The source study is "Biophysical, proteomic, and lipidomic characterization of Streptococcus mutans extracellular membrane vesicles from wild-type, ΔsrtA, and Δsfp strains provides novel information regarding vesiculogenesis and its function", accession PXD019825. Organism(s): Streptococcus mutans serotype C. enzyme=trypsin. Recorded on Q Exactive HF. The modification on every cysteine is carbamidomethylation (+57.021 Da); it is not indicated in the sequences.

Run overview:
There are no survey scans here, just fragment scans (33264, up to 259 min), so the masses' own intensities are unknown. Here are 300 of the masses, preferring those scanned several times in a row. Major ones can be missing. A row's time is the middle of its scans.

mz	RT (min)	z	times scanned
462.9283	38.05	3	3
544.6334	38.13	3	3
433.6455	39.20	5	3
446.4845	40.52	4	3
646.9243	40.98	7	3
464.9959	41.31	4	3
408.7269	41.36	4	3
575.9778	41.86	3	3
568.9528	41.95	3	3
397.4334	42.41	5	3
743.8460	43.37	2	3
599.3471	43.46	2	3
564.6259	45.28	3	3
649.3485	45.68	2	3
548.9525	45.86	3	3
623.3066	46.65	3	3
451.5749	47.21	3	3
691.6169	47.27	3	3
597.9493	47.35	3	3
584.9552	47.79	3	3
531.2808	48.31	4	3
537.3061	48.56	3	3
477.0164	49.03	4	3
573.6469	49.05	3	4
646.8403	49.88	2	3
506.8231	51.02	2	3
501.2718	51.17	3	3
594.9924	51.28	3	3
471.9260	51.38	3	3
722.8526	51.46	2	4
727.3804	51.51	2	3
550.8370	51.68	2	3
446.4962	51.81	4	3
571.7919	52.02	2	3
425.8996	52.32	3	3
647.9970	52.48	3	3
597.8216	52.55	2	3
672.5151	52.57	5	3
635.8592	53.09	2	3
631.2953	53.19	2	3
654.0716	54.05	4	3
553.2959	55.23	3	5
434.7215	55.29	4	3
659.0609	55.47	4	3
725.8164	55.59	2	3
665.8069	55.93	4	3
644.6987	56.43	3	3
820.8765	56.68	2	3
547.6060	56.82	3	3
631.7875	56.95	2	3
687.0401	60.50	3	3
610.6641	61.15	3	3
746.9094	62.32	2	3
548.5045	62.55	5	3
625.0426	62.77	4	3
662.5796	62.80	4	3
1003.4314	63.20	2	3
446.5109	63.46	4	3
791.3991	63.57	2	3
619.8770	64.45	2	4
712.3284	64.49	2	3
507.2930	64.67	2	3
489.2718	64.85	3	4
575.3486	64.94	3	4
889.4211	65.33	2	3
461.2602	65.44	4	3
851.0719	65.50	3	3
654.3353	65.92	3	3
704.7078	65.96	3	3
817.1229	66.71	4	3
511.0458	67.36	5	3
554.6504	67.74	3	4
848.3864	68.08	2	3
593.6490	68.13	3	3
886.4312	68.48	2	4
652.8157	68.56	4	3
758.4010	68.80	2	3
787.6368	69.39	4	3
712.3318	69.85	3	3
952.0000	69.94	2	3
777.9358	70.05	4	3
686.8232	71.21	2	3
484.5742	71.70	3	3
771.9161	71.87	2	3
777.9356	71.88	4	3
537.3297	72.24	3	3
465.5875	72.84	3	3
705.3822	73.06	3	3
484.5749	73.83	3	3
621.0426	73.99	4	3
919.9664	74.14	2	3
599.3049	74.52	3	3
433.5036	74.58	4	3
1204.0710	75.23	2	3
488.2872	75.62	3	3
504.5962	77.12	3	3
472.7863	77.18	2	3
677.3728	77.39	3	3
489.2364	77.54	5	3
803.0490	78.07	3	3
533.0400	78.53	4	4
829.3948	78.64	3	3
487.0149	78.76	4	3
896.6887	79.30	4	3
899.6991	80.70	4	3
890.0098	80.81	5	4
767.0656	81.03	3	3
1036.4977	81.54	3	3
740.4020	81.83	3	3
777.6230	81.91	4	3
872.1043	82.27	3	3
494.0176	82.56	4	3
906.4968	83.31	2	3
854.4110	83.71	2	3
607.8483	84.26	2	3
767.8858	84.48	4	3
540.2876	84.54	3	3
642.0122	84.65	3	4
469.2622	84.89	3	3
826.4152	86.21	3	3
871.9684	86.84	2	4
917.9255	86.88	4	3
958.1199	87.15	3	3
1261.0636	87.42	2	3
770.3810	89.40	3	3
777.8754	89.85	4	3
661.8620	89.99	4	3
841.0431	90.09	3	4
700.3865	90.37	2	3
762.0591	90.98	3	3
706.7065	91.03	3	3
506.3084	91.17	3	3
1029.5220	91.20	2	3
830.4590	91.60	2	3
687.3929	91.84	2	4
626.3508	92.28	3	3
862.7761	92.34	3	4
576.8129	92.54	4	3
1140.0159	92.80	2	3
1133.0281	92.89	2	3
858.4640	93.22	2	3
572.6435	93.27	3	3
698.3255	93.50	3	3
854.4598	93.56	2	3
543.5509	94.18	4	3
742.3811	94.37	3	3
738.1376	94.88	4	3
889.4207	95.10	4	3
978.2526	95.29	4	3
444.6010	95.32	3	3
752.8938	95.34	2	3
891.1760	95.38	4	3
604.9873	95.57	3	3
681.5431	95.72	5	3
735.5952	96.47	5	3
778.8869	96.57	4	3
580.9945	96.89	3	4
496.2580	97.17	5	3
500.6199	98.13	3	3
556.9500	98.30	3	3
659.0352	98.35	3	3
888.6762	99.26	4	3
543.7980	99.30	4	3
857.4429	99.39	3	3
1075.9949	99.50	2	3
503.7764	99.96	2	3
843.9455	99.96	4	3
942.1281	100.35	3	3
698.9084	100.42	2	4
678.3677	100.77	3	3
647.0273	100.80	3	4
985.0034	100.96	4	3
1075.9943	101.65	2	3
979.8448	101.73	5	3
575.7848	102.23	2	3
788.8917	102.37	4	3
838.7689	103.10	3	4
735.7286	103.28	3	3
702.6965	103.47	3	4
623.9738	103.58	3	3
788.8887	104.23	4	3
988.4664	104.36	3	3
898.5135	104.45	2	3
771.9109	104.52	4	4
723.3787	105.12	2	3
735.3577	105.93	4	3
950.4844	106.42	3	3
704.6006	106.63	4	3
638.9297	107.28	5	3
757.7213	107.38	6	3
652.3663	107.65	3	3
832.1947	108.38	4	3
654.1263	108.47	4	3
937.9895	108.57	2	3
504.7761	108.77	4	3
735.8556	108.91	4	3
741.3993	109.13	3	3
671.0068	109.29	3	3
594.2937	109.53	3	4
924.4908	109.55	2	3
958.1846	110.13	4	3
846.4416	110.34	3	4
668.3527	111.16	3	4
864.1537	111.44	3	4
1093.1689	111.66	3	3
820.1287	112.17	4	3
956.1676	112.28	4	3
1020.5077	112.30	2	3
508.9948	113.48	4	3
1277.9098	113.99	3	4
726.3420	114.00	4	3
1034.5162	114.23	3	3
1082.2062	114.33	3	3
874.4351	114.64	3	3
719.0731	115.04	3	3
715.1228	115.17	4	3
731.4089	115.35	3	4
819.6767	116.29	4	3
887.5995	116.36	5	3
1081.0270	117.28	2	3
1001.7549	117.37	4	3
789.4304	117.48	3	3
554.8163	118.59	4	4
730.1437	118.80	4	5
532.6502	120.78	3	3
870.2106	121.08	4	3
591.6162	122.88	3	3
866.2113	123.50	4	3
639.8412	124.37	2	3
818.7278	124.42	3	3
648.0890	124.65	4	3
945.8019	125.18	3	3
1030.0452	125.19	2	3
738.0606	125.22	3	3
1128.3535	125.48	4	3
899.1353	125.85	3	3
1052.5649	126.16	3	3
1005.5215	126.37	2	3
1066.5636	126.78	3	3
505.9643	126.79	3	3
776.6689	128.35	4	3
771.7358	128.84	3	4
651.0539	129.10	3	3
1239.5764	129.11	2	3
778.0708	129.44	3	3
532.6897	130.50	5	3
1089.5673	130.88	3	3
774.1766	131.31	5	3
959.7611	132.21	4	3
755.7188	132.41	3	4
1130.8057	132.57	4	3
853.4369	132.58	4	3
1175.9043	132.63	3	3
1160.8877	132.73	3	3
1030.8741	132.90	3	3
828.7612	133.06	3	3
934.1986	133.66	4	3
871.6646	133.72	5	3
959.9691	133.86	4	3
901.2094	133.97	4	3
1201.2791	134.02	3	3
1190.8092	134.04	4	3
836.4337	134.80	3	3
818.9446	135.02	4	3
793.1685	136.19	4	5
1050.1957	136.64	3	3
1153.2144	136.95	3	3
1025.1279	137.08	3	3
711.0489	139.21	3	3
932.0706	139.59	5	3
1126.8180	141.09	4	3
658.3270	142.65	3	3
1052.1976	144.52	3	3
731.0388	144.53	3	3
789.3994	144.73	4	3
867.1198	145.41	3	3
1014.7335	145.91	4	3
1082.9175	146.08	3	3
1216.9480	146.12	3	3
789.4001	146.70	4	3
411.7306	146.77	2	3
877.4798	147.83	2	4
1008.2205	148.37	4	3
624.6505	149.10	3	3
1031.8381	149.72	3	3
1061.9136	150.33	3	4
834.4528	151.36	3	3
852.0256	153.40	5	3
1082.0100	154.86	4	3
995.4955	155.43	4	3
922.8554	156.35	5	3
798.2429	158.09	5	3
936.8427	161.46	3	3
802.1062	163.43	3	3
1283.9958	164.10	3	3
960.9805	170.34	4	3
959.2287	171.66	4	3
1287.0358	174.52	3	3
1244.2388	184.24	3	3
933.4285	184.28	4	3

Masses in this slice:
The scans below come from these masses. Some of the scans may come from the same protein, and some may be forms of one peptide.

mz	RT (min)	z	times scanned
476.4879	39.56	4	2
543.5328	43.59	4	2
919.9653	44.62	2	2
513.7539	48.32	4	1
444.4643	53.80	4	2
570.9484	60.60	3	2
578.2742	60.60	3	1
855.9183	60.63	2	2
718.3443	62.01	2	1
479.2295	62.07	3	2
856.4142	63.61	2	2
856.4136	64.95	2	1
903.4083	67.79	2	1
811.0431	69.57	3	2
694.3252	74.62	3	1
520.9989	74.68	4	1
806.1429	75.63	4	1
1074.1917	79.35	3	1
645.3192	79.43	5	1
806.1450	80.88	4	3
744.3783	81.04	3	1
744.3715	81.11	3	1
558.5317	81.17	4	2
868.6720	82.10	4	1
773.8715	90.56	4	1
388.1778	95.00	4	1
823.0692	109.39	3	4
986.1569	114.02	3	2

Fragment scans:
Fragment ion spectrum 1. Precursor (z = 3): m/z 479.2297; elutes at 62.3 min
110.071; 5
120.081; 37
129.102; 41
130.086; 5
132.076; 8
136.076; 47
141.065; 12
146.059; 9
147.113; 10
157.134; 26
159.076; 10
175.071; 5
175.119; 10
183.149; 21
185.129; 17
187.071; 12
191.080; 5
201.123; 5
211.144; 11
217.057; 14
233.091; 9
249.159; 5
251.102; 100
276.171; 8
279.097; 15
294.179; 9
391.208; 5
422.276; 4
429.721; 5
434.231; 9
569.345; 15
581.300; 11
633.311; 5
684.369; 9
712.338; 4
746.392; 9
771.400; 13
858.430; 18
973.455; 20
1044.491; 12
Ion assignments:
147.113	y1
294.179	y2
422.276	y3
569.345	y4
684.369	y5
771.400	y6
858.430	y7
429.721	y7++
973.455	y8
1044.491	y9
279.097	b2
129.102	y1-H2O
130.086	y1-NH3
276.171	y2-H2O
251.102	a2
157.134	int(IA-CO)
159.076	int(AD-CO)
175.071	int(SS)
185.129	int(IA)
187.071	int(AD)
120.081	imm(F)
136.076	imm(Y)
Candidates:
* DYIADSSDFKFK, very high, 99%
Protein: MFS transporter (IGS65_006205, A0AAX1K0G0)

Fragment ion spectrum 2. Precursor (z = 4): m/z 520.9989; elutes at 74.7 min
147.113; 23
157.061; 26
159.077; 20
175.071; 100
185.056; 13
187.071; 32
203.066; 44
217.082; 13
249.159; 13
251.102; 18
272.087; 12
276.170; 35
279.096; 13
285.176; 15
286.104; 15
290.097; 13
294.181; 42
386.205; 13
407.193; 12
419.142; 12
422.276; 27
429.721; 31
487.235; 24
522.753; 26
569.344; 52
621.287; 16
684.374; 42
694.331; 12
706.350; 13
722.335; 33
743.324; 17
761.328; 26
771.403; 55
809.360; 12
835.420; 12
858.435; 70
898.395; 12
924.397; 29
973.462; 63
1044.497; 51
Relative to scan 1, this peptide measures about 645.30 Da heavier. Shared peaks include scan 1's y3, y4, y5, y6, y7, y7++, y8 and y9. Shifted by that mass: scan 1's b2 to 924.397 (b8 here).
Ion assignments:
147.113	y1
294.181	y2
422.276	y3
569.344	y4
285.176	y4++
684.374	y5
771.403	y6
386.205	y6++
858.435	y7
429.721	y7++
973.462	y8
487.235	y8++
1044.497	y9
522.753	y9++
203.066	b2
419.142	b4
761.328	b7
924.397	b8
276.170	y2-H2O
185.056	b2-H2O
286.104	b3-H2O
743.324	b7-H2O
175.071	a2
694.331	parent+++
159.077	int(AD-CO)
187.071	int(AD)
217.082	int(TD)
251.102	int(DY-CO)
272.087	int(DSS-H2O)
279.096	int(DY)
290.097	int(DSS)
407.193	int(KDY)
Candidates:
* DSTDVKDYIADSSDFKFK, very high, 99%
Protein: MFS transporter (IGS65_006205, A0AAX1K0G0)

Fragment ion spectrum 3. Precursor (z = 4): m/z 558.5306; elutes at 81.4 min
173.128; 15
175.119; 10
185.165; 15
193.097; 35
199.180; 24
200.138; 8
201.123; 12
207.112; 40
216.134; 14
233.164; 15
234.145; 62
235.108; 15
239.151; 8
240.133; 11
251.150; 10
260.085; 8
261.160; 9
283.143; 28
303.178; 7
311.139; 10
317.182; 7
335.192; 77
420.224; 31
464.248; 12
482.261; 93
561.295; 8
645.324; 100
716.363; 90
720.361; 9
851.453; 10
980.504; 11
Ion assignments:
234.145	y2
335.192	y3
482.261	y4
645.324	y5
716.363	y6
420.224	b3
720.361	b6
216.134	y2-H2O
317.182	y3-H2O
464.248	y4-H2O
239.151	b2-H2O
240.133	b2-NH3
173.128	int(LS-CO)
201.123	int(LS)
207.112	int(YA-CO)
233.164	int(FI-CO)
235.108	int(YA)
261.160	int(FI)
283.143	int(YF-CO)
311.139	int(YF)
Candidates:
* KQYN[Deamidated]GKFILSDGYAYFTSK, high, 90%
Protein: MFS transporter (IGS65_006205, A0AAX1K0G0)

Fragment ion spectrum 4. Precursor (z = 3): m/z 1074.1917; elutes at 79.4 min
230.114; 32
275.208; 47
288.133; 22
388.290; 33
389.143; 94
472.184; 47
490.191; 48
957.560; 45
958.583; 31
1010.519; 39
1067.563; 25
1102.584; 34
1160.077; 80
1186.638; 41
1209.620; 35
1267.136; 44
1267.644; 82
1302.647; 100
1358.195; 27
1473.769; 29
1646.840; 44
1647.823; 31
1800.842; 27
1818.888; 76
Ion assignments:
275.208	y2
388.290	y3
957.560	y8
1186.638	y11
1646.840	y16
1818.888	y18
389.143	b3
490.191	b4
472.184	b4-H2O
230.114	int(TQ)
288.133	int(WT)
Candidates:
* SDWTQADVDALTVGDSSTGKGGDNLNEVLKK, high, 90%
Protein: MFS transporter (IGS65_006205, A0AAX1K0G0)

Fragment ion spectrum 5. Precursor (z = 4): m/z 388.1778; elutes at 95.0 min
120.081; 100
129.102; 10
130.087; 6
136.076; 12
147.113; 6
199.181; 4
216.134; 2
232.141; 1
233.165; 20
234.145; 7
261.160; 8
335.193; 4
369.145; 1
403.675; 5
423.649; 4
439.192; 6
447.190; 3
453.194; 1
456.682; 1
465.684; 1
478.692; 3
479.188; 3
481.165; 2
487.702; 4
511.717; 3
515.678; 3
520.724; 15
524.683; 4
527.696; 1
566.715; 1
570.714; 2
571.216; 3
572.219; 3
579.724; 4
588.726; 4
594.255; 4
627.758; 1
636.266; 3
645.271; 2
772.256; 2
Ion assignments:
147.113	y1
234.145	y2
335.193	y3
588.726	y10++
645.271	y11++
261.160	b2
129.102	y1-H2O
130.087	y1-NH3
216.134	y2-H2O
579.724	y10-H2O++
636.266	y11-H2O++
233.165	a2
120.081	imm(F)
136.076	imm(Y)
Candidates:
* FILSDGYAYFTSK and a calcium ion in place of two protons (+37.947 Da), position not fixed by the fragments, low, 40%
Protein: MFS transporter (IGS65_006205, A0AAX1K0G0), if the peptide is right

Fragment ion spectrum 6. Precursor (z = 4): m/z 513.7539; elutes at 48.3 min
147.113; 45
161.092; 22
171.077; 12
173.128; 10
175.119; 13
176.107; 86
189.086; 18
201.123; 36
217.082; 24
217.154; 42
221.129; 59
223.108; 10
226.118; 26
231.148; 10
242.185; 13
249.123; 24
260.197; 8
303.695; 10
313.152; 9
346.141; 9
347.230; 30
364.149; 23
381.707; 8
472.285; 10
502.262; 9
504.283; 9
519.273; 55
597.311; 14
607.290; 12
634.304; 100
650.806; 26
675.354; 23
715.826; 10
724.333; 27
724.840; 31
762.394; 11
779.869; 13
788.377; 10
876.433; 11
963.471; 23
Ion assignments:
147.113	y1
260.197	y2
347.230	y3
519.273	y5
634.304	y6
762.394	y7
381.707	y7++
876.433	y8
963.471	y9
607.290	y11++
650.806	y12++
724.333	y13++
788.377	y14++
249.123	b2
364.149	b3
242.185	y2-H2O
715.826	y13-NH3++
779.869	y14-NH3++
346.141	b3-H2O
221.129	a2
173.128	int(SL-CO)
189.086	int(TD-CO)
201.123	int(SL)
217.082	int(TD)
504.283	int(DLKF)
724.840	y13++ isotope
Candidates:
* FTDLKFSSYSNKN[Deamidated]GDSLK, very high, 99%
Protein: MFS transporter (IGS65_006205, A0AAX1K0G0)

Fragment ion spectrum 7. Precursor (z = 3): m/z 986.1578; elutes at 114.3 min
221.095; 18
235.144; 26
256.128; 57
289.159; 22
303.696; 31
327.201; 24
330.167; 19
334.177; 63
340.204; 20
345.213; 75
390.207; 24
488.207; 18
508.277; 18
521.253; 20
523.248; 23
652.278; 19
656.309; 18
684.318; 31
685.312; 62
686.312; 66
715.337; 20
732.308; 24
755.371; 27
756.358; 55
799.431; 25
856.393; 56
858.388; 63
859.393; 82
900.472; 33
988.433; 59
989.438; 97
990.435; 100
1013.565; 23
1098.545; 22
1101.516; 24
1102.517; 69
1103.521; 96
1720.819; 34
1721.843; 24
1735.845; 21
Ion assignments:
345.213	y3
508.277	y4
799.431	y6
900.472	y7
1013.565	y8
1720.819	y14
334.177	b3
327.201	y3-H2O
Candidates:
* LGYVSLEFAQQSNDDYLLTYKYPTK, high, 90%
Protein: MFS transporter (IGS65_006205, A0AAX1K0G0)

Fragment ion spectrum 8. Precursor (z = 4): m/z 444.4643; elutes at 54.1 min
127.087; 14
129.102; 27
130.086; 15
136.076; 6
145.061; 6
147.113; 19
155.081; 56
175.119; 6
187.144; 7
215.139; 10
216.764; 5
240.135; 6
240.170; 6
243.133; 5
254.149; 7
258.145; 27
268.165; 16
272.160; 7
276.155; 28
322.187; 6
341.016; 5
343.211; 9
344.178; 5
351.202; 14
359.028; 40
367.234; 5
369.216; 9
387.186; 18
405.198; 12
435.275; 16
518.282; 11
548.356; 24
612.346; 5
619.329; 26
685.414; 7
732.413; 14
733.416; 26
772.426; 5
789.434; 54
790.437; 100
Ion assignments:
175.119	y1
322.187	y2
435.275	y3
548.356	y4
685.414	y5
343.211	y5++
145.061	b2
Candidates:
* SGDDDERESVHLIFR, high, 90%
Protein: MFS transporter (IGS65_006205, A0AAX1K0G0)

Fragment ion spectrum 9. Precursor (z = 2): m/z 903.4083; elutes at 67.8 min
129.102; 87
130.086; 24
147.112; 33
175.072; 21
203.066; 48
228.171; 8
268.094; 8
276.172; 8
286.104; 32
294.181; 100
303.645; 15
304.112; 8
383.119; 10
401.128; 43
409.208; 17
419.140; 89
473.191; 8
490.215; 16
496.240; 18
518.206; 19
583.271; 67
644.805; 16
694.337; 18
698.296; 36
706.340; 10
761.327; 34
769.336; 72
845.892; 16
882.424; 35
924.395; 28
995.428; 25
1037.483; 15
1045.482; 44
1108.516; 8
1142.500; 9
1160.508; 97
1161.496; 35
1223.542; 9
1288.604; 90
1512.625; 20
Compared with scan 2, the neutral mass is about 275.16 Da lighter. Shared peaks include that scan's b2, b4, b7, b8, y1 and y2. Shifted by that mass: that scan's y5 to 409.208 (y3 here), y6 to 496.240 (y4 here), y7 to 583.271 (y5 here), y8 to 698.296 (y6 here), y9 to 769.336 (y7 here).
Ion assignments:
147.112	y1
294.181	y2
409.208	y3
496.240	y4
583.271	y5
698.296	y6
769.336	y7
882.424	y8
1045.482	y9
1160.508	y10
1288.604	y11
644.805	y11++
694.337	y12++
845.892	y15++
203.066	b2
304.112	b3
419.140	b4
518.206	b5
761.327	b7
924.395	b8
1037.483	b9
1108.516	b10
1223.542	b11
1512.625	b14
129.102	y1-H2O
130.086	y1-NH3
276.172	y2-H2O
1142.500	y10-H2O
286.104	b3-H2O
401.128	b4-H2O
175.072	a2
490.215	a5
228.171	int(VK)
Candidates:
* DSTDVKDYIADSSDFK, very high, 99%
Protein: MFS transporter (IGS65_006205, A0AAX1K0G0)

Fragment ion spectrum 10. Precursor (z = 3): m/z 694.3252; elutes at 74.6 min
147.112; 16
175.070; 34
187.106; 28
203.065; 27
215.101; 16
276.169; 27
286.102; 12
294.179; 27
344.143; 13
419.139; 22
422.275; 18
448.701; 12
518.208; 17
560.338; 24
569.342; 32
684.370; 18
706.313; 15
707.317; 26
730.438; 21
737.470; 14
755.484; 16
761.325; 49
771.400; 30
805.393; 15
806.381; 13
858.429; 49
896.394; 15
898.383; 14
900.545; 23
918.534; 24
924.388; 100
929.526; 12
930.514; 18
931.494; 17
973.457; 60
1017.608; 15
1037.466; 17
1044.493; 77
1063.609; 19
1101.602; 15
Same neutral mass as scan 2, at another charge and at about the same time. Recurring here: that scan's y2, y3, y4, y5, y6, y7, y8 and y9.
Ion assignments:
147.112	y1
294.179	y2
422.275	y3
569.342	y4
684.370	y5
771.400	y6
858.429	y7
973.457	y8
1044.493	y9
203.065	b2
419.139	b4
518.208	b5
761.325	b7
924.388	b8
1037.466	b9
276.169	y2-H2O
286.102	b3-H2O
175.070	a2
896.394	a8
187.106	int(DV-CO)
215.101	int(DV)
Candidates:
* DSTDVKDYIADSSDFKFK, very high, 99%
Protein: MFS transporter (IGS65_006205, A0AAX1K0G0)

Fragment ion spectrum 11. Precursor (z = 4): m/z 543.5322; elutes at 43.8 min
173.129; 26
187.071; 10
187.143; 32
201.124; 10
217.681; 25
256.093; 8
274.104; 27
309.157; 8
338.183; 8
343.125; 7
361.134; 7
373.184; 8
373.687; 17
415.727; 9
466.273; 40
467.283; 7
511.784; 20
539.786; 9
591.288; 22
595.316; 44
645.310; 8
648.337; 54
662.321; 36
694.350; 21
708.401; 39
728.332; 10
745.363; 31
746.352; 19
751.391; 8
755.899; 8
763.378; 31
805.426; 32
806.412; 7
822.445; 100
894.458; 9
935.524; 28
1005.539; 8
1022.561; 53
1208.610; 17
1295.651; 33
Ion assignments:
466.273	y3
595.316	y4
708.401	y5
822.445	y6
935.524	y7
1022.561	y8
511.784	y8++
1208.610	y10
1295.651	y11
648.337	y11++
591.288	b6
662.321	b7
763.378	b8
805.426	y6-NH3
1005.539	y8-NH3
373.184	b4-NH3
745.363	b8-H2O
746.352	b8-NH3
173.129	int(IS-CO)
187.071	int(GE)
201.124	int(IS)
256.093	int(SGE-H2O)
274.104	int(SGE)
361.134	int(SGES)
Candidates:
* FGKGSNATISGESLNLEYRK, very high, 99%
Protein: MFS transporter (IGS65_006205, A0AAX1K0G0)

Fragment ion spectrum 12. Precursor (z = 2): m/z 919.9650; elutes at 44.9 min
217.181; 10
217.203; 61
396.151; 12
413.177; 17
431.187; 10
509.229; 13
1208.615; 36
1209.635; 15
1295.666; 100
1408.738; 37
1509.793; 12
Relative to scan 11, this peptide measures about 332.18 Da lighter. The peaks in common include that scan's y10 and y11. Moved by the same mass: scan 11's b8 to 431.187 (b5 here).
Ion assignments:
1208.615	y10
1295.666	y11
1408.738	y12
1509.793	y13
431.187	b5
413.177	b5-H2O
Candidates:
* GSNATISGESLNLEYRK, high, 90%
Protein: MFS transporter (IGS65_006205, A0AAX1K0G0)

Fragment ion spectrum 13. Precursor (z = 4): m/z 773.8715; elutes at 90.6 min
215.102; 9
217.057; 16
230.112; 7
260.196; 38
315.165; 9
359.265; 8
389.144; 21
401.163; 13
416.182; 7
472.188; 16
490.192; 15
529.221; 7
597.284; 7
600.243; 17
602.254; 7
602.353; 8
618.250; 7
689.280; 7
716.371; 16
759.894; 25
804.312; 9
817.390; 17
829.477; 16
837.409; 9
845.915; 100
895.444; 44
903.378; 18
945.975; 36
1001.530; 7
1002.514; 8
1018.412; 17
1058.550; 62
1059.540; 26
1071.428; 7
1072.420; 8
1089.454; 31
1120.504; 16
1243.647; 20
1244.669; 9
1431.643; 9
Compared with scan 4, this peptide measures about 128.10 Da lighter. The peaks in common include scan 4's b3 and b4. Shifted by that mass: that scan's y3 to 260.196 (y2 here), y8 to 829.477 (y7 here), y11 to 1058.550 (y10 here).
Ion assignments:
260.196	y2
359.265	y3
602.353	y5
829.477	y7
1001.530	y9
1058.550	y10
1243.647	y12
716.371	y14++
759.894	y15++
817.390	y16++
845.915	y17++
895.444	y18++
945.975	y19++
1002.514	y20++
389.144	b3
490.192	b4
618.250	b5
689.280	b6
804.312	b7
903.378	b8
1018.412	b9
1089.454	b10
837.409	y17-NH3++
472.188	b4-H2O
600.243	b5-H2O
1071.428	b10-H2O
1072.420	b10-NH3
215.102	int(DV)
230.112	int(TQ)
401.163	int(ADVD)
Candidates:
* SDWTQADVDALTVGDSSTGKGGDNLNEVLK, very high, 99%
Protein: MFS transporter (IGS65_006205, A0AAX1K0G0)

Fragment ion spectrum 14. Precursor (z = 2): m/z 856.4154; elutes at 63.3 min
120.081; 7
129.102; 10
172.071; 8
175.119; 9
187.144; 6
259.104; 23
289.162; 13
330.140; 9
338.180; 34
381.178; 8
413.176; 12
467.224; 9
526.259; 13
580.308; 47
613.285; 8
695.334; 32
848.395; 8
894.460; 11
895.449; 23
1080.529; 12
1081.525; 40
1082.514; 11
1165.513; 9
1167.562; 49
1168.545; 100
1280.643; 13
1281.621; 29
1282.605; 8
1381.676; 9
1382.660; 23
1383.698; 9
Relative to scan 12, this peptide measures about 127.10 Da lighter. Moved by the same mass: that scan's y10 to 1081.525 (y9 here), y11 to 1168.545 (y10 here), y12 to 1281.621 (y11 here).
Ion assignments:
175.119	y1
338.180	y2
467.224	y3
580.308	y4
695.334	y5
895.449	y7
1081.525	y9
1168.545	y10
1281.621	y11
1382.660	y12
259.104	b3
330.140	b4
413.176	b5-H2O
526.259	b6-H2O
613.285	b7-H2O
Candidates:
* GSNATISGESLN[Deamidated]LEYR, very high, 99%
Protein: MFS transporter (IGS65_006205, A0AAX1K0G0)

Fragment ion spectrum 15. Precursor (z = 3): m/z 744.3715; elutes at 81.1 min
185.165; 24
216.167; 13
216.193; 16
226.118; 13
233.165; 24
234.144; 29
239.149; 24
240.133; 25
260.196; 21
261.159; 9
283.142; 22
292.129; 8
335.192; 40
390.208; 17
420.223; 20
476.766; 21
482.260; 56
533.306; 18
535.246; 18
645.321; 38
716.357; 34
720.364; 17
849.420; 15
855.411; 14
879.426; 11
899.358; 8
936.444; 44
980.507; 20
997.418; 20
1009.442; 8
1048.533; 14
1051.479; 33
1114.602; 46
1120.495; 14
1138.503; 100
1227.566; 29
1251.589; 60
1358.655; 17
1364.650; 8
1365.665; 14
Same neutral mass as scan 3, in a different charge state and at about the same time. The peaks in common include that scan's b3, b6, y2, y3, y4, y5 and y6.
Ion assignments:
234.144	y2
335.192	y3
482.260	y4
645.321	y5
716.357	y6
879.426	y7
936.444	y8
1051.479	y9
1138.503	y10
1251.589	y11
420.223	b3
535.246	b4
720.364	b6
980.507	b8
1120.495	y10-H2O
239.149	b2-H2O
240.133	b2-NH3
849.420	b7-H2O
233.165	int(FI-CO)
261.159	int(FI)
292.129	int(QY)
Candidates:
* KQYN[Deamidated]GKFILSDGYAYFTSK, high, 90%
Protein: MFS transporter (IGS65_006205, A0AAX1K0G0)

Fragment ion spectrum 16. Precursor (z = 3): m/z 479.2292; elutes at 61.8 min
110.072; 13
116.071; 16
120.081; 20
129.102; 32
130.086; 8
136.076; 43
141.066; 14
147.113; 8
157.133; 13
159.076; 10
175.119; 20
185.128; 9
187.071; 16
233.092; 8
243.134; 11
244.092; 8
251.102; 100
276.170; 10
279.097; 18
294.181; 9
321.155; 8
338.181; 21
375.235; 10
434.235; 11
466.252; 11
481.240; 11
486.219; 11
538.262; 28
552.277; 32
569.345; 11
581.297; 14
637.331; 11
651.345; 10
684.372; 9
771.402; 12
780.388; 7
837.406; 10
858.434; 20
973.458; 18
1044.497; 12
The same precursor as scan 1. The peaks in common include scan 1's y1, y2, y4, y5, y6, y7, y8 and y9.
Ion assignments:
147.113	y1
294.181	y2
569.345	y4
684.372	y5
771.402	y6
858.434	y7
973.458	y8
1044.497	y9
279.097	b2
129.102	y1-H2O
130.086	y1-NH3
276.170	y2-H2O
251.102	a2
157.133	int(IA-CO)
159.076	int(AD-CO)
185.128	int(IA)
187.071	int(AD)
538.262	int(DFKF)
120.081	imm(F)
136.076	imm(Y)
Candidates:
* DYIADSSDFKFK, very high, 99%
Protein: MFS transporter (IGS65_006205, A0AAX1K0G0)

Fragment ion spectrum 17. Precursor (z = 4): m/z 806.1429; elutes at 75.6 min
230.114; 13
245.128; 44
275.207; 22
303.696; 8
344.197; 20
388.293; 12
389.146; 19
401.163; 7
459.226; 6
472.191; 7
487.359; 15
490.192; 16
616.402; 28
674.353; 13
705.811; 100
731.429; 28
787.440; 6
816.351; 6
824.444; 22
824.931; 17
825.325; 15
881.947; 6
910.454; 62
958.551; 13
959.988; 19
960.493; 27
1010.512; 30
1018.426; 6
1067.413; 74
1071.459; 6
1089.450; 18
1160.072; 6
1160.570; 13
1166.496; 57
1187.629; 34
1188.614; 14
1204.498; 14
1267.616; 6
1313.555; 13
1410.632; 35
Compared with scan 4, the neutral mass is about 0.99 Da heavier. Recurring here: scan 4's b3, b4, y2 and y3. Shifted by that mass: that scan's y8 to 958.551, y11 to 1187.629.
Ion assignments:
275.207	y2
388.293	y3
487.359	y4
616.402	y5
731.429	y6
958.551	y8
1187.629	y11
881.947	y17++
910.454	y18++
959.988	y19++
1010.512	y20++
1160.072	y23++
389.146	b3
490.192	b4
1089.450	b10
230.114	int(TQ)
401.163	int(ADVD)
960.493	y19++ isotope
1160.570	y23++ isotope
Candidates:
* SDWTQADVDALTVGDSSTGKGGDNLN[Deamidated]EVLKK, high, 95%
Protein: MFS transporter (IGS65_006205, A0AAX1K0G0)

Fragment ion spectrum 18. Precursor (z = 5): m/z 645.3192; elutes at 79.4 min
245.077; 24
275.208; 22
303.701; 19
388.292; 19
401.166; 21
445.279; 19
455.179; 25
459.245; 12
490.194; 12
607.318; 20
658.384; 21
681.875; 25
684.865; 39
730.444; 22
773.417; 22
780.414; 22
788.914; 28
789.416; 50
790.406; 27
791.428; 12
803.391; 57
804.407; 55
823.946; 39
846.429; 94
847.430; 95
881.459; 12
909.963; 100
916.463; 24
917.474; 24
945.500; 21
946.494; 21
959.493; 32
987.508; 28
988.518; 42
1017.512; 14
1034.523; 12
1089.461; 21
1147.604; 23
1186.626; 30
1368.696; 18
Ion assignments:
275.208	y2
388.292	y3
730.444	y6
1186.626	y11
780.414	y15++
823.946	y16++
881.459	y17++
909.963	y18++
959.493	y19++
490.194	b4
1089.461	b10
401.166	int(ADVD)
Candidates:
* SDWTQADVDALTVGDSSTGKGGDNLNEVLKK at M+2, high, 90%
Protein: MFS transporter (IGS65_006205, A0AAX1K0G0)

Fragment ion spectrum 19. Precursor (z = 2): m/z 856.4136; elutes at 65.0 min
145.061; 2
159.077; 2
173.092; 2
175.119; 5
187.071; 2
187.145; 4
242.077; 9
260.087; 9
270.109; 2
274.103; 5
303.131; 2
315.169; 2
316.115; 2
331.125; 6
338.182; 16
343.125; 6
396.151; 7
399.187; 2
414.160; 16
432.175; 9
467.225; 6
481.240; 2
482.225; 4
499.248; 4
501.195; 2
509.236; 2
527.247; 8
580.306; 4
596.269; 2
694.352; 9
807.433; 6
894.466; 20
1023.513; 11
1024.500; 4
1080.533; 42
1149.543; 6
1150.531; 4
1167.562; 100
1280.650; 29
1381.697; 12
Same precursor as scan 14, but 2 min later. A modification may sit on another residue here, which would move the fragments between the two sites. Recurring here: scan 14's y1, y2, y3 and y4.
Ion assignments:
175.119	y1
338.182	y2
467.225	y3
580.306	y4
694.352	y5
807.433	y6
894.466	y7
1023.513	y8
1080.533	y9
1167.562	y10
1280.650	y11
1381.697	y12
145.061	b2
260.087	b3
331.125	b4
432.175	b5
1150.531	y10-NH3
242.077	b3-H2O
414.160	b5-H2O
527.247	b6-H2O
303.131	a4
159.077	int(N[Deamidated]A-CO)
173.092	int(AT)
187.071	int(N[Deamidated]A)
274.103	int(SN[Deamidated]A)
315.169	int(SLN)
Candidates:
* GSN[Deamidated]ATISGESLNLEYR, very high, 98%
Protein: MFS transporter (IGS65_006205, A0AAX1K0G0)

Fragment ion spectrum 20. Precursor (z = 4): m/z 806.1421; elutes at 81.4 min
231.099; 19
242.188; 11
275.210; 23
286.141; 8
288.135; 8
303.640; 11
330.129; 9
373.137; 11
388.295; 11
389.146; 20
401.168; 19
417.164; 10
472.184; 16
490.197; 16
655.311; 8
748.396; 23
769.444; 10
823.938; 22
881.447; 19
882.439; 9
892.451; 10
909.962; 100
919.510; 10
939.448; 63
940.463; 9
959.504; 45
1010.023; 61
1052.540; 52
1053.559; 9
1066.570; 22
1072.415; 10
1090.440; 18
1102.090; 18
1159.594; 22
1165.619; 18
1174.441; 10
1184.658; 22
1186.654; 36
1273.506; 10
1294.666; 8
The same precursor as scan 17, but 6 min later. A modification may sit on another residue here, which would move the fragments between the two sites. Recurring here: scan 17's b3, b4, y2 and y3.
Ion assignments:
275.210	y2
388.295	y3
1186.654	y11
823.938	y16++
881.447	y17++
909.962	y18++
959.504	y19++
1010.023	y20++
1066.570	y21++
1102.090	y22++
1159.594	y23++
389.146	b3
490.197	b4
1090.440	b10
472.184	b4-H2O
1072.415	b10-H2O
231.099	int(TQ[Deamidated])
242.188	int(LK)
286.141	int(ADV)
288.135	int(WT)
330.129	int(DVD)
401.168	int(ADVD)
417.164	int(TQ[Deamidated]AD)
Candidates:
* SDWTQ[Deamidated]ADVDALTVGDSSTGKGGDNLNEVLKK, moderate, 75%
* SDWTQADVDALTVGDSSTGKGGDNLNEVLKK at M+1, very low, 10%
The extra dalton could be deamidation or an isotope peak.
Protein: MFS transporter (IGS65_006205, A0AAX1K0G0)

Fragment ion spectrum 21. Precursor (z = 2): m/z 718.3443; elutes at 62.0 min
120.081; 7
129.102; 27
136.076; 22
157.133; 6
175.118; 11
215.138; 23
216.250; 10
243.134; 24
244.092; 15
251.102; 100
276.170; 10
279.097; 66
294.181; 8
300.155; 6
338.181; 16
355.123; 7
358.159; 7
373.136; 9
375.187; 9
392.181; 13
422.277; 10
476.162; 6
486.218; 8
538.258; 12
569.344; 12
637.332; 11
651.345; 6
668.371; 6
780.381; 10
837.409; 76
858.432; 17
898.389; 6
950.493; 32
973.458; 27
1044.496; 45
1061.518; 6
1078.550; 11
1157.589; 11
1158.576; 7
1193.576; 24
Same neutral mass as scan 1, at another charge and at about the same time. Recurring here: that scan's b2, y2, y3, y4, y7, y8 and y9.
Ion assignments:
294.181	y2
422.277	y3
569.344	y4
858.432	y7
973.458	y8
1044.496	y9
1157.589	y10
279.097	b2
392.181	b3
129.102	y1-H2O
276.170	y2-H2O
251.102	a2
300.155	int(IAD)
120.081	imm(F)
136.076	imm(Y)
Candidates:
* DYIADSSDFKFK, high, 90%
Protein: MFS transporter (IGS65_006205, A0AAX1K0G0)

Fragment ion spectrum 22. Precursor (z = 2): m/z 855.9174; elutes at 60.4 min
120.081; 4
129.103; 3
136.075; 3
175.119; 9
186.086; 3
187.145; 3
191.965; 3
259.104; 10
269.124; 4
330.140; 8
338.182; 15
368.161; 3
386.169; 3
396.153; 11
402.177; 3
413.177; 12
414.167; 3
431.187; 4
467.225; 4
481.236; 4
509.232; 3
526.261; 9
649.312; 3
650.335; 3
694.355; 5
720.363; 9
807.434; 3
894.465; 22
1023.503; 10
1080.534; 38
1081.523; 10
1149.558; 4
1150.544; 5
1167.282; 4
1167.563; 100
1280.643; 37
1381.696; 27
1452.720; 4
Compared with scan 19, the neutral mass is about 0.99 Da lighter. The peaks in common include that scan's y5, y6, y7, y8, y9, y10, y11 and y12. Moved by the same mass: scan 19's b4 to 330.140, b5 to 431.187.
Ion assignments:
175.119	y1
338.182	y2
467.225	y3
694.355	y5
807.434	y6
894.465	y7
1023.503	y8
1080.534	y9
1167.563	y10
1280.643	y11
1381.696	y12
1452.720	y13
259.104	b3
330.140	b4
431.187	b5
1149.558	y10-H2O
1150.544	y10-NH3
413.177	b5-H2O
414.167	b5-NH3
526.261	b6-H2O
186.086	int(NA)
136.075	imm(Y)
Candidates:
* GSNATISGESLNLEYR, very high, 99%
Protein: MFS transporter (IGS65_006205, A0AAX1K0G0)

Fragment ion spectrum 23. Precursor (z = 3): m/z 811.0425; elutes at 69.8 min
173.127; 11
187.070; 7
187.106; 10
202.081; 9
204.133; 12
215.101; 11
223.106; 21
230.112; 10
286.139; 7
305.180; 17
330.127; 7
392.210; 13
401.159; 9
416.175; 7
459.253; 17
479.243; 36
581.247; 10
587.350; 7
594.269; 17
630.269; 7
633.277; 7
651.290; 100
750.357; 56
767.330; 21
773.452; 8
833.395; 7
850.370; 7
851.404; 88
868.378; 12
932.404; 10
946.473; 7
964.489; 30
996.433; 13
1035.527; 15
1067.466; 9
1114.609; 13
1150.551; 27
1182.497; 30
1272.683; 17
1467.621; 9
Ion assignments:
204.133	y2
305.180	y3
392.210	y4
479.243	y5
594.269	y6
651.290	y7
750.357	y8
851.404	y9
964.489	y10
1035.527	y11
1150.551	y12
581.247	b5
767.330	b6
868.378	b7
996.433	b8
1067.466	b9
1182.497	b10
1467.621	b13
187.106	y2-NH3
633.277	y7-H2O
833.395	y9-H2O
946.473	y10-H2O
850.370	b7-H2O
223.106	a2
187.070	int(AD)
215.101	int(DV)
230.112	int(TQ)
286.139	int(ADV)
330.127	int(DVD)
416.175	int(TQAD)
Candidates:
* SYKSDWTQADVDALTVGDSSTGK, high, 90%
Protein: MFS transporter (IGS65_006205, A0AAX1K0G0)

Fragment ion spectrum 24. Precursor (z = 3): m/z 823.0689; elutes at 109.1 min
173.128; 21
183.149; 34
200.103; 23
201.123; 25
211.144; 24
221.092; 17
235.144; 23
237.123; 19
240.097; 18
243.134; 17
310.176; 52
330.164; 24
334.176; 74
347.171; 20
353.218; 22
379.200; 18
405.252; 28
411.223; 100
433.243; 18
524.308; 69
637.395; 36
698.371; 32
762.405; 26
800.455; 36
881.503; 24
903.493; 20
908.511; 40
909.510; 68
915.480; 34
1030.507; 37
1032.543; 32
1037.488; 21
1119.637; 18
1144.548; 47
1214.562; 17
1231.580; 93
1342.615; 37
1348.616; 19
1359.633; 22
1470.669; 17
Ion assignments:
310.176	y2
411.223	y3
524.308	y4
637.395	y5
800.455	y6
915.480	y7
1030.507	y8
1144.548	y9
1231.580	y10
1359.633	y11
334.176	b3
433.243	b4
762.405	b7
1214.562	y10-NH3
1342.615	y11-NH3
1470.669	y12-NH3
405.252	a4
173.128	int(SL-CO)
200.103	int(AQ)
201.123	int(SL)
221.092	int(GY)
243.134	int(LE)
330.164	int(SLE)
347.171	int(FAQ)
Candidates:
* LGYVSLEFAQQSNDDYLLTYK, very high, 99%
Protein: MFS transporter (IGS65_006205, A0AAX1K0G0)

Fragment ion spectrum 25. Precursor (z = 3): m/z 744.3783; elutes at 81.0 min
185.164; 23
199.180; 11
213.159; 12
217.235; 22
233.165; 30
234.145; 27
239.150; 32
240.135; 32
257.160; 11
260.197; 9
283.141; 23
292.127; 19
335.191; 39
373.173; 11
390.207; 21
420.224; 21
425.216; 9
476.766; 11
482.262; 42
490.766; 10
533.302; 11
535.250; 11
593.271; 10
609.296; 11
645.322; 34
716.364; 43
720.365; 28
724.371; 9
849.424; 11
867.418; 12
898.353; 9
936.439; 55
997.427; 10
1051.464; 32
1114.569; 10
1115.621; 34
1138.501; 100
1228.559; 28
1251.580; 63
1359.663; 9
Same neutral mass as scan 3, in a different charge state and at about the same time. Shared peaks include scan 3's b3, b6, y2, y3, y4, y5 and y6.
Ion assignments:
234.145	y2
335.191	y3
482.262	y4
645.322	y5
716.364	y6
936.439	y8
1051.464	y9
1138.501	y10
1251.580	y11
257.160	b2
420.224	b3
535.250	b4
720.365	b6
490.766	b8++
239.150	b2-H2O
240.135	b2-NH3
849.424	b7-H2O
425.216	b7-H2O++
292.127	int(QY)
373.173	int(LSDG)
Candidates:
* KQYN[Deamidated]GKFILSDGYAYFTSK, high, 90%
Protein: MFS transporter (IGS65_006205, A0AAX1K0G0)

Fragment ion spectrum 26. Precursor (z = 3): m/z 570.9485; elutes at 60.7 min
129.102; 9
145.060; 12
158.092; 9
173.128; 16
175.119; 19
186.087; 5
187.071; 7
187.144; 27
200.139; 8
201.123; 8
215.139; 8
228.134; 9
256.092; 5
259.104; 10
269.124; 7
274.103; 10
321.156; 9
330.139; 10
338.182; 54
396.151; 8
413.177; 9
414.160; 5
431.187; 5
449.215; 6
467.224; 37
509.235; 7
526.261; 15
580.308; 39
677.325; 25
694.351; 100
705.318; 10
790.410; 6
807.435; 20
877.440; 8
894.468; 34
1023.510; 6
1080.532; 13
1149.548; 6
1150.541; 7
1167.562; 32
The same neutral mass as scan 22, at another charge and at about the same time. Shared peaks include that scan's y2, y3, y5, y6, y7, y8, y9 and y10.
Ion assignments:
175.119	y1
338.182	y2
467.224	y3
580.308	y4
694.351	y5
807.435	y6
894.468	y7
1023.510	y8
1080.532	y9
1167.562	y10
145.060	b2
259.104	b3
330.139	b4
431.187	b5
158.092	y1-NH3
321.156	y2-NH3
449.215	y3-H2O
677.325	y5-NH3
790.410	y6-NH3
877.440	y7-NH3
1149.548	y10-H2O
1150.541	y10-NH3
413.177	b5-H2O
414.160	b5-NH3
526.261	b6-H2O
173.128	int(IS-CO)
186.087	int(NA)
187.071	int(GE)
187.144	int(TI-CO)
200.139	int(LN-CO)
201.123	int(IS)
215.139	int(TI)
228.134	int(LN)
256.092	int(SGE-H2O)
274.103	int(SGE)
Candidates:
* GSNATISGESLNLEYR, very high, 99%
Protein: MFS transporter (IGS65_006205, A0AAX1K0G0)

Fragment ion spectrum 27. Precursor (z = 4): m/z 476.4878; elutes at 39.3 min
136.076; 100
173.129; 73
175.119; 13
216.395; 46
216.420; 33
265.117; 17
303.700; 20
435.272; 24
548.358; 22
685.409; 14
Compared with scan 8, this peptide measures about 128.09 Da heavier. Recurring here: scan 8's y1, y3, y4 and y5.
Ion assignments:
175.119	y1
435.272	y3
548.358	y4
685.409	y5
Candidates:
* KSGDDDERESVHLIFR, high, 90%
Protein: MFS transporter (IGS65_006205, A0AAX1K0G0)

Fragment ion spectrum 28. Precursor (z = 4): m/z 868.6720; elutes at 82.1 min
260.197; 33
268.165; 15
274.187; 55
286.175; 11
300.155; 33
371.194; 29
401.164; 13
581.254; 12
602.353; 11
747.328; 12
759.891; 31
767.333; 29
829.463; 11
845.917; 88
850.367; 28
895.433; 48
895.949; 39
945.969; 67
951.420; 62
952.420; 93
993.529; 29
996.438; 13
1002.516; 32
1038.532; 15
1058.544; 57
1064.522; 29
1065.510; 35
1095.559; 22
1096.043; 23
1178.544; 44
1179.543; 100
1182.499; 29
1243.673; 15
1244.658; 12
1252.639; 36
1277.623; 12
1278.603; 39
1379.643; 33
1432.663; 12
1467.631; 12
Ion assignments:
260.197	y2
602.353	y5
829.463	y7
1058.544	y10
1243.673	y12
759.891	y15++
845.917	y17++
895.433	y18++
945.969	y19++
1002.516	y20++
1095.559	y22++
581.254	b5
767.333	b6
996.438	b8
1182.499	b10
1467.631	b13
850.367	b7-H2O
268.165	int(ALT-H2O)
286.175	int(ALT)
300.155	int(DAL)
401.164	int(ADVD)
Candidates:
* SYKSDWTQADVDALTVGDSSTGKGGDNLNEVLK at M+1, high, 90%
Protein: MFS transporter (IGS65_006205, A0AAX1K0G0)

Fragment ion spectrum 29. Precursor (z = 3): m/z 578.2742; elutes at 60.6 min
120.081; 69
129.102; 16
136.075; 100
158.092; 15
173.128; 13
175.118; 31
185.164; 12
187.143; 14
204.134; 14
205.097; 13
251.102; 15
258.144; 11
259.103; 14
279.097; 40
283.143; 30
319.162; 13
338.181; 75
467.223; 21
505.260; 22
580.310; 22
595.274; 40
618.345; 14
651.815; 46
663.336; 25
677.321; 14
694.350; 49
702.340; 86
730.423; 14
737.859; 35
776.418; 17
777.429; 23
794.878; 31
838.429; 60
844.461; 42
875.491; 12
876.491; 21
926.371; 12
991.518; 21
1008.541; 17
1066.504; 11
Compared with scan 26, the neutral mass is about 21.98 Da heavier. Shared peaks include that scan's b3, y1, y2, y3, y4 and y5.
Ion assignments:
175.118	y1
338.181	y2
467.223	y3
580.310	y4
694.350	y5
595.274	y10++
651.815	y11++
702.340	y12++
737.859	y13++
794.878	y14++
259.103	b3
926.371	b10
158.092	y1-NH3
677.321	y5-NH3
258.144	int(ISG)
136.075	imm(Y)
Candidates:
* GSNATISGESLNLEYR + a sodium ion in place of a proton (+21.982 Da) (site open), high, 90%
Protein: MFS transporter (IGS65_006205, A0AAX1K0G0)

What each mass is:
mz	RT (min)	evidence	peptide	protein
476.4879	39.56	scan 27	KSGDDDERESVHLIFR	MFS transporter (A0AAX1K0G0)
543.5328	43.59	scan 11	FGKGSNATISGESLNLEYRK	MFS transporter (A0AAX1K0G0)
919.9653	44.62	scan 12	GSNATISGESLNLEYRK	MFS transporter (A0AAX1K0G0)
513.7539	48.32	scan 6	FTDLKFSSYSNKN[Deamidated]GDSLK	MFS transporter (A0AAX1K0G0)
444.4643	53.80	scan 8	SGDDDERESVHLIFR	MFS transporter (A0AAX1K0G0)
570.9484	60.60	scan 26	GSNATISGESLNLEYR	MFS transporter (A0AAX1K0G0)
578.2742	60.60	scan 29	GSNATISGESLNLEYR with a sodium ion in place of a proton (+21.982 Da) (unlocalised)	MFS transporter (A0AAX1K0G0)
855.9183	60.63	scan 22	GSNATISGESLNLEYR	MFS transporter (A0AAX1K0G0)
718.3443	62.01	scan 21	DYIADSSDFKFK	MFS transporter (A0AAX1K0G0)
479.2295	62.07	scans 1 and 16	DYIADSSDFKFK	MFS transporter (A0AAX1K0G0)
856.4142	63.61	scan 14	GSNATISGESLN[Deamidated]LEYR	MFS transporter (A0AAX1K0G0)
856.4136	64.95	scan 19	GSN[Deamidated]ATISGESLNLEYR	MFS transporter (A0AAX1K0G0)
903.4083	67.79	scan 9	DSTDVKDYIADSSDFK	MFS transporter (A0AAX1K0G0)
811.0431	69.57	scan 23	SYKSDWTQADVDALTVGDSSTGK	MFS transporter (A0AAX1K0G0)
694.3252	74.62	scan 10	DSTDVKDYIADSSDFKFK	MFS transporter (A0AAX1K0G0)
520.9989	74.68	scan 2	DSTDVKDYIADSSDFKFK	MFS transporter (A0AAX1K0G0)
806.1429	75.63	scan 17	SDWTQADVDALTVGDSSTGKGGDNLN[Deamidated]EVLKK	MFS transporter (A0AAX1K0G0)
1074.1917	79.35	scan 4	SDWTQADVDALTVGDSSTGKGGDNLNEVLKK	MFS transporter (A0AAX1K0G0)
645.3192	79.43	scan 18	SDWTQADVDALTVGDSSTGKGGDNLNEVLKK at M+2	MFS transporter (A0AAX1K0G0)
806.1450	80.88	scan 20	SDWTQ[Deamidated]ADVDALTVGDSSTGKGGDNLNEVLKK (uncertain)	MFS transporter (A0AAX1K0G0)
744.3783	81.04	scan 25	KQYN[Deamidated]GKFILSDGYAYFTSK	MFS transporter (A0AAX1K0G0)
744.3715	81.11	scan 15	KQYN[Deamidated]GKFILSDGYAYFTSK	MFS transporter (A0AAX1K0G0)
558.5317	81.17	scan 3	KQYN[Deamidated]GKFILSDGYAYFTSK	MFS transporter (A0AAX1K0G0)
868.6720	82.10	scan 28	SYKSDWTQADVDALTVGDSSTGKGGDNLNEVLK at M+1	MFS transporter (A0AAX1K0G0)
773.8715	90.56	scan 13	SDWTQADVDALTVGDSSTGKGGDNLNEVLK	MFS transporter (A0AAX1K0G0)
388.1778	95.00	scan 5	FILSDGYAYFTSK, carrying a calcium ion in place of two protons (+37.947 Da) at an undetermined site (only a guess)	MFS transporter (A0AAX1K0G0), if the peptide is right
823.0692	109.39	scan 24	LGYVSLEFAQQSNDDYLLTYK	MFS transporter (A0AAX1K0G0)
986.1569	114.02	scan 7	LGYVSLEFAQQSNDDYLLTYKYPTK	MFS transporter (A0AAX1K0G0)

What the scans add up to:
- Scans 1, 2, 3, 4, 6, 7, 8, 9, 10, 11, 12, 13, 14, 15, 16, 17, 18, 19, 20, 21, 22, 23, 24, 25, 26, 27, 28 and 29: 16 peptides of MFS transporter (IGS65_006205, A0AAX1K0G0). These scans cover residues 209-226, 232-249, 255-308, 317-350 and 387-411 of its 411 residues. Scan 5 may belong here too.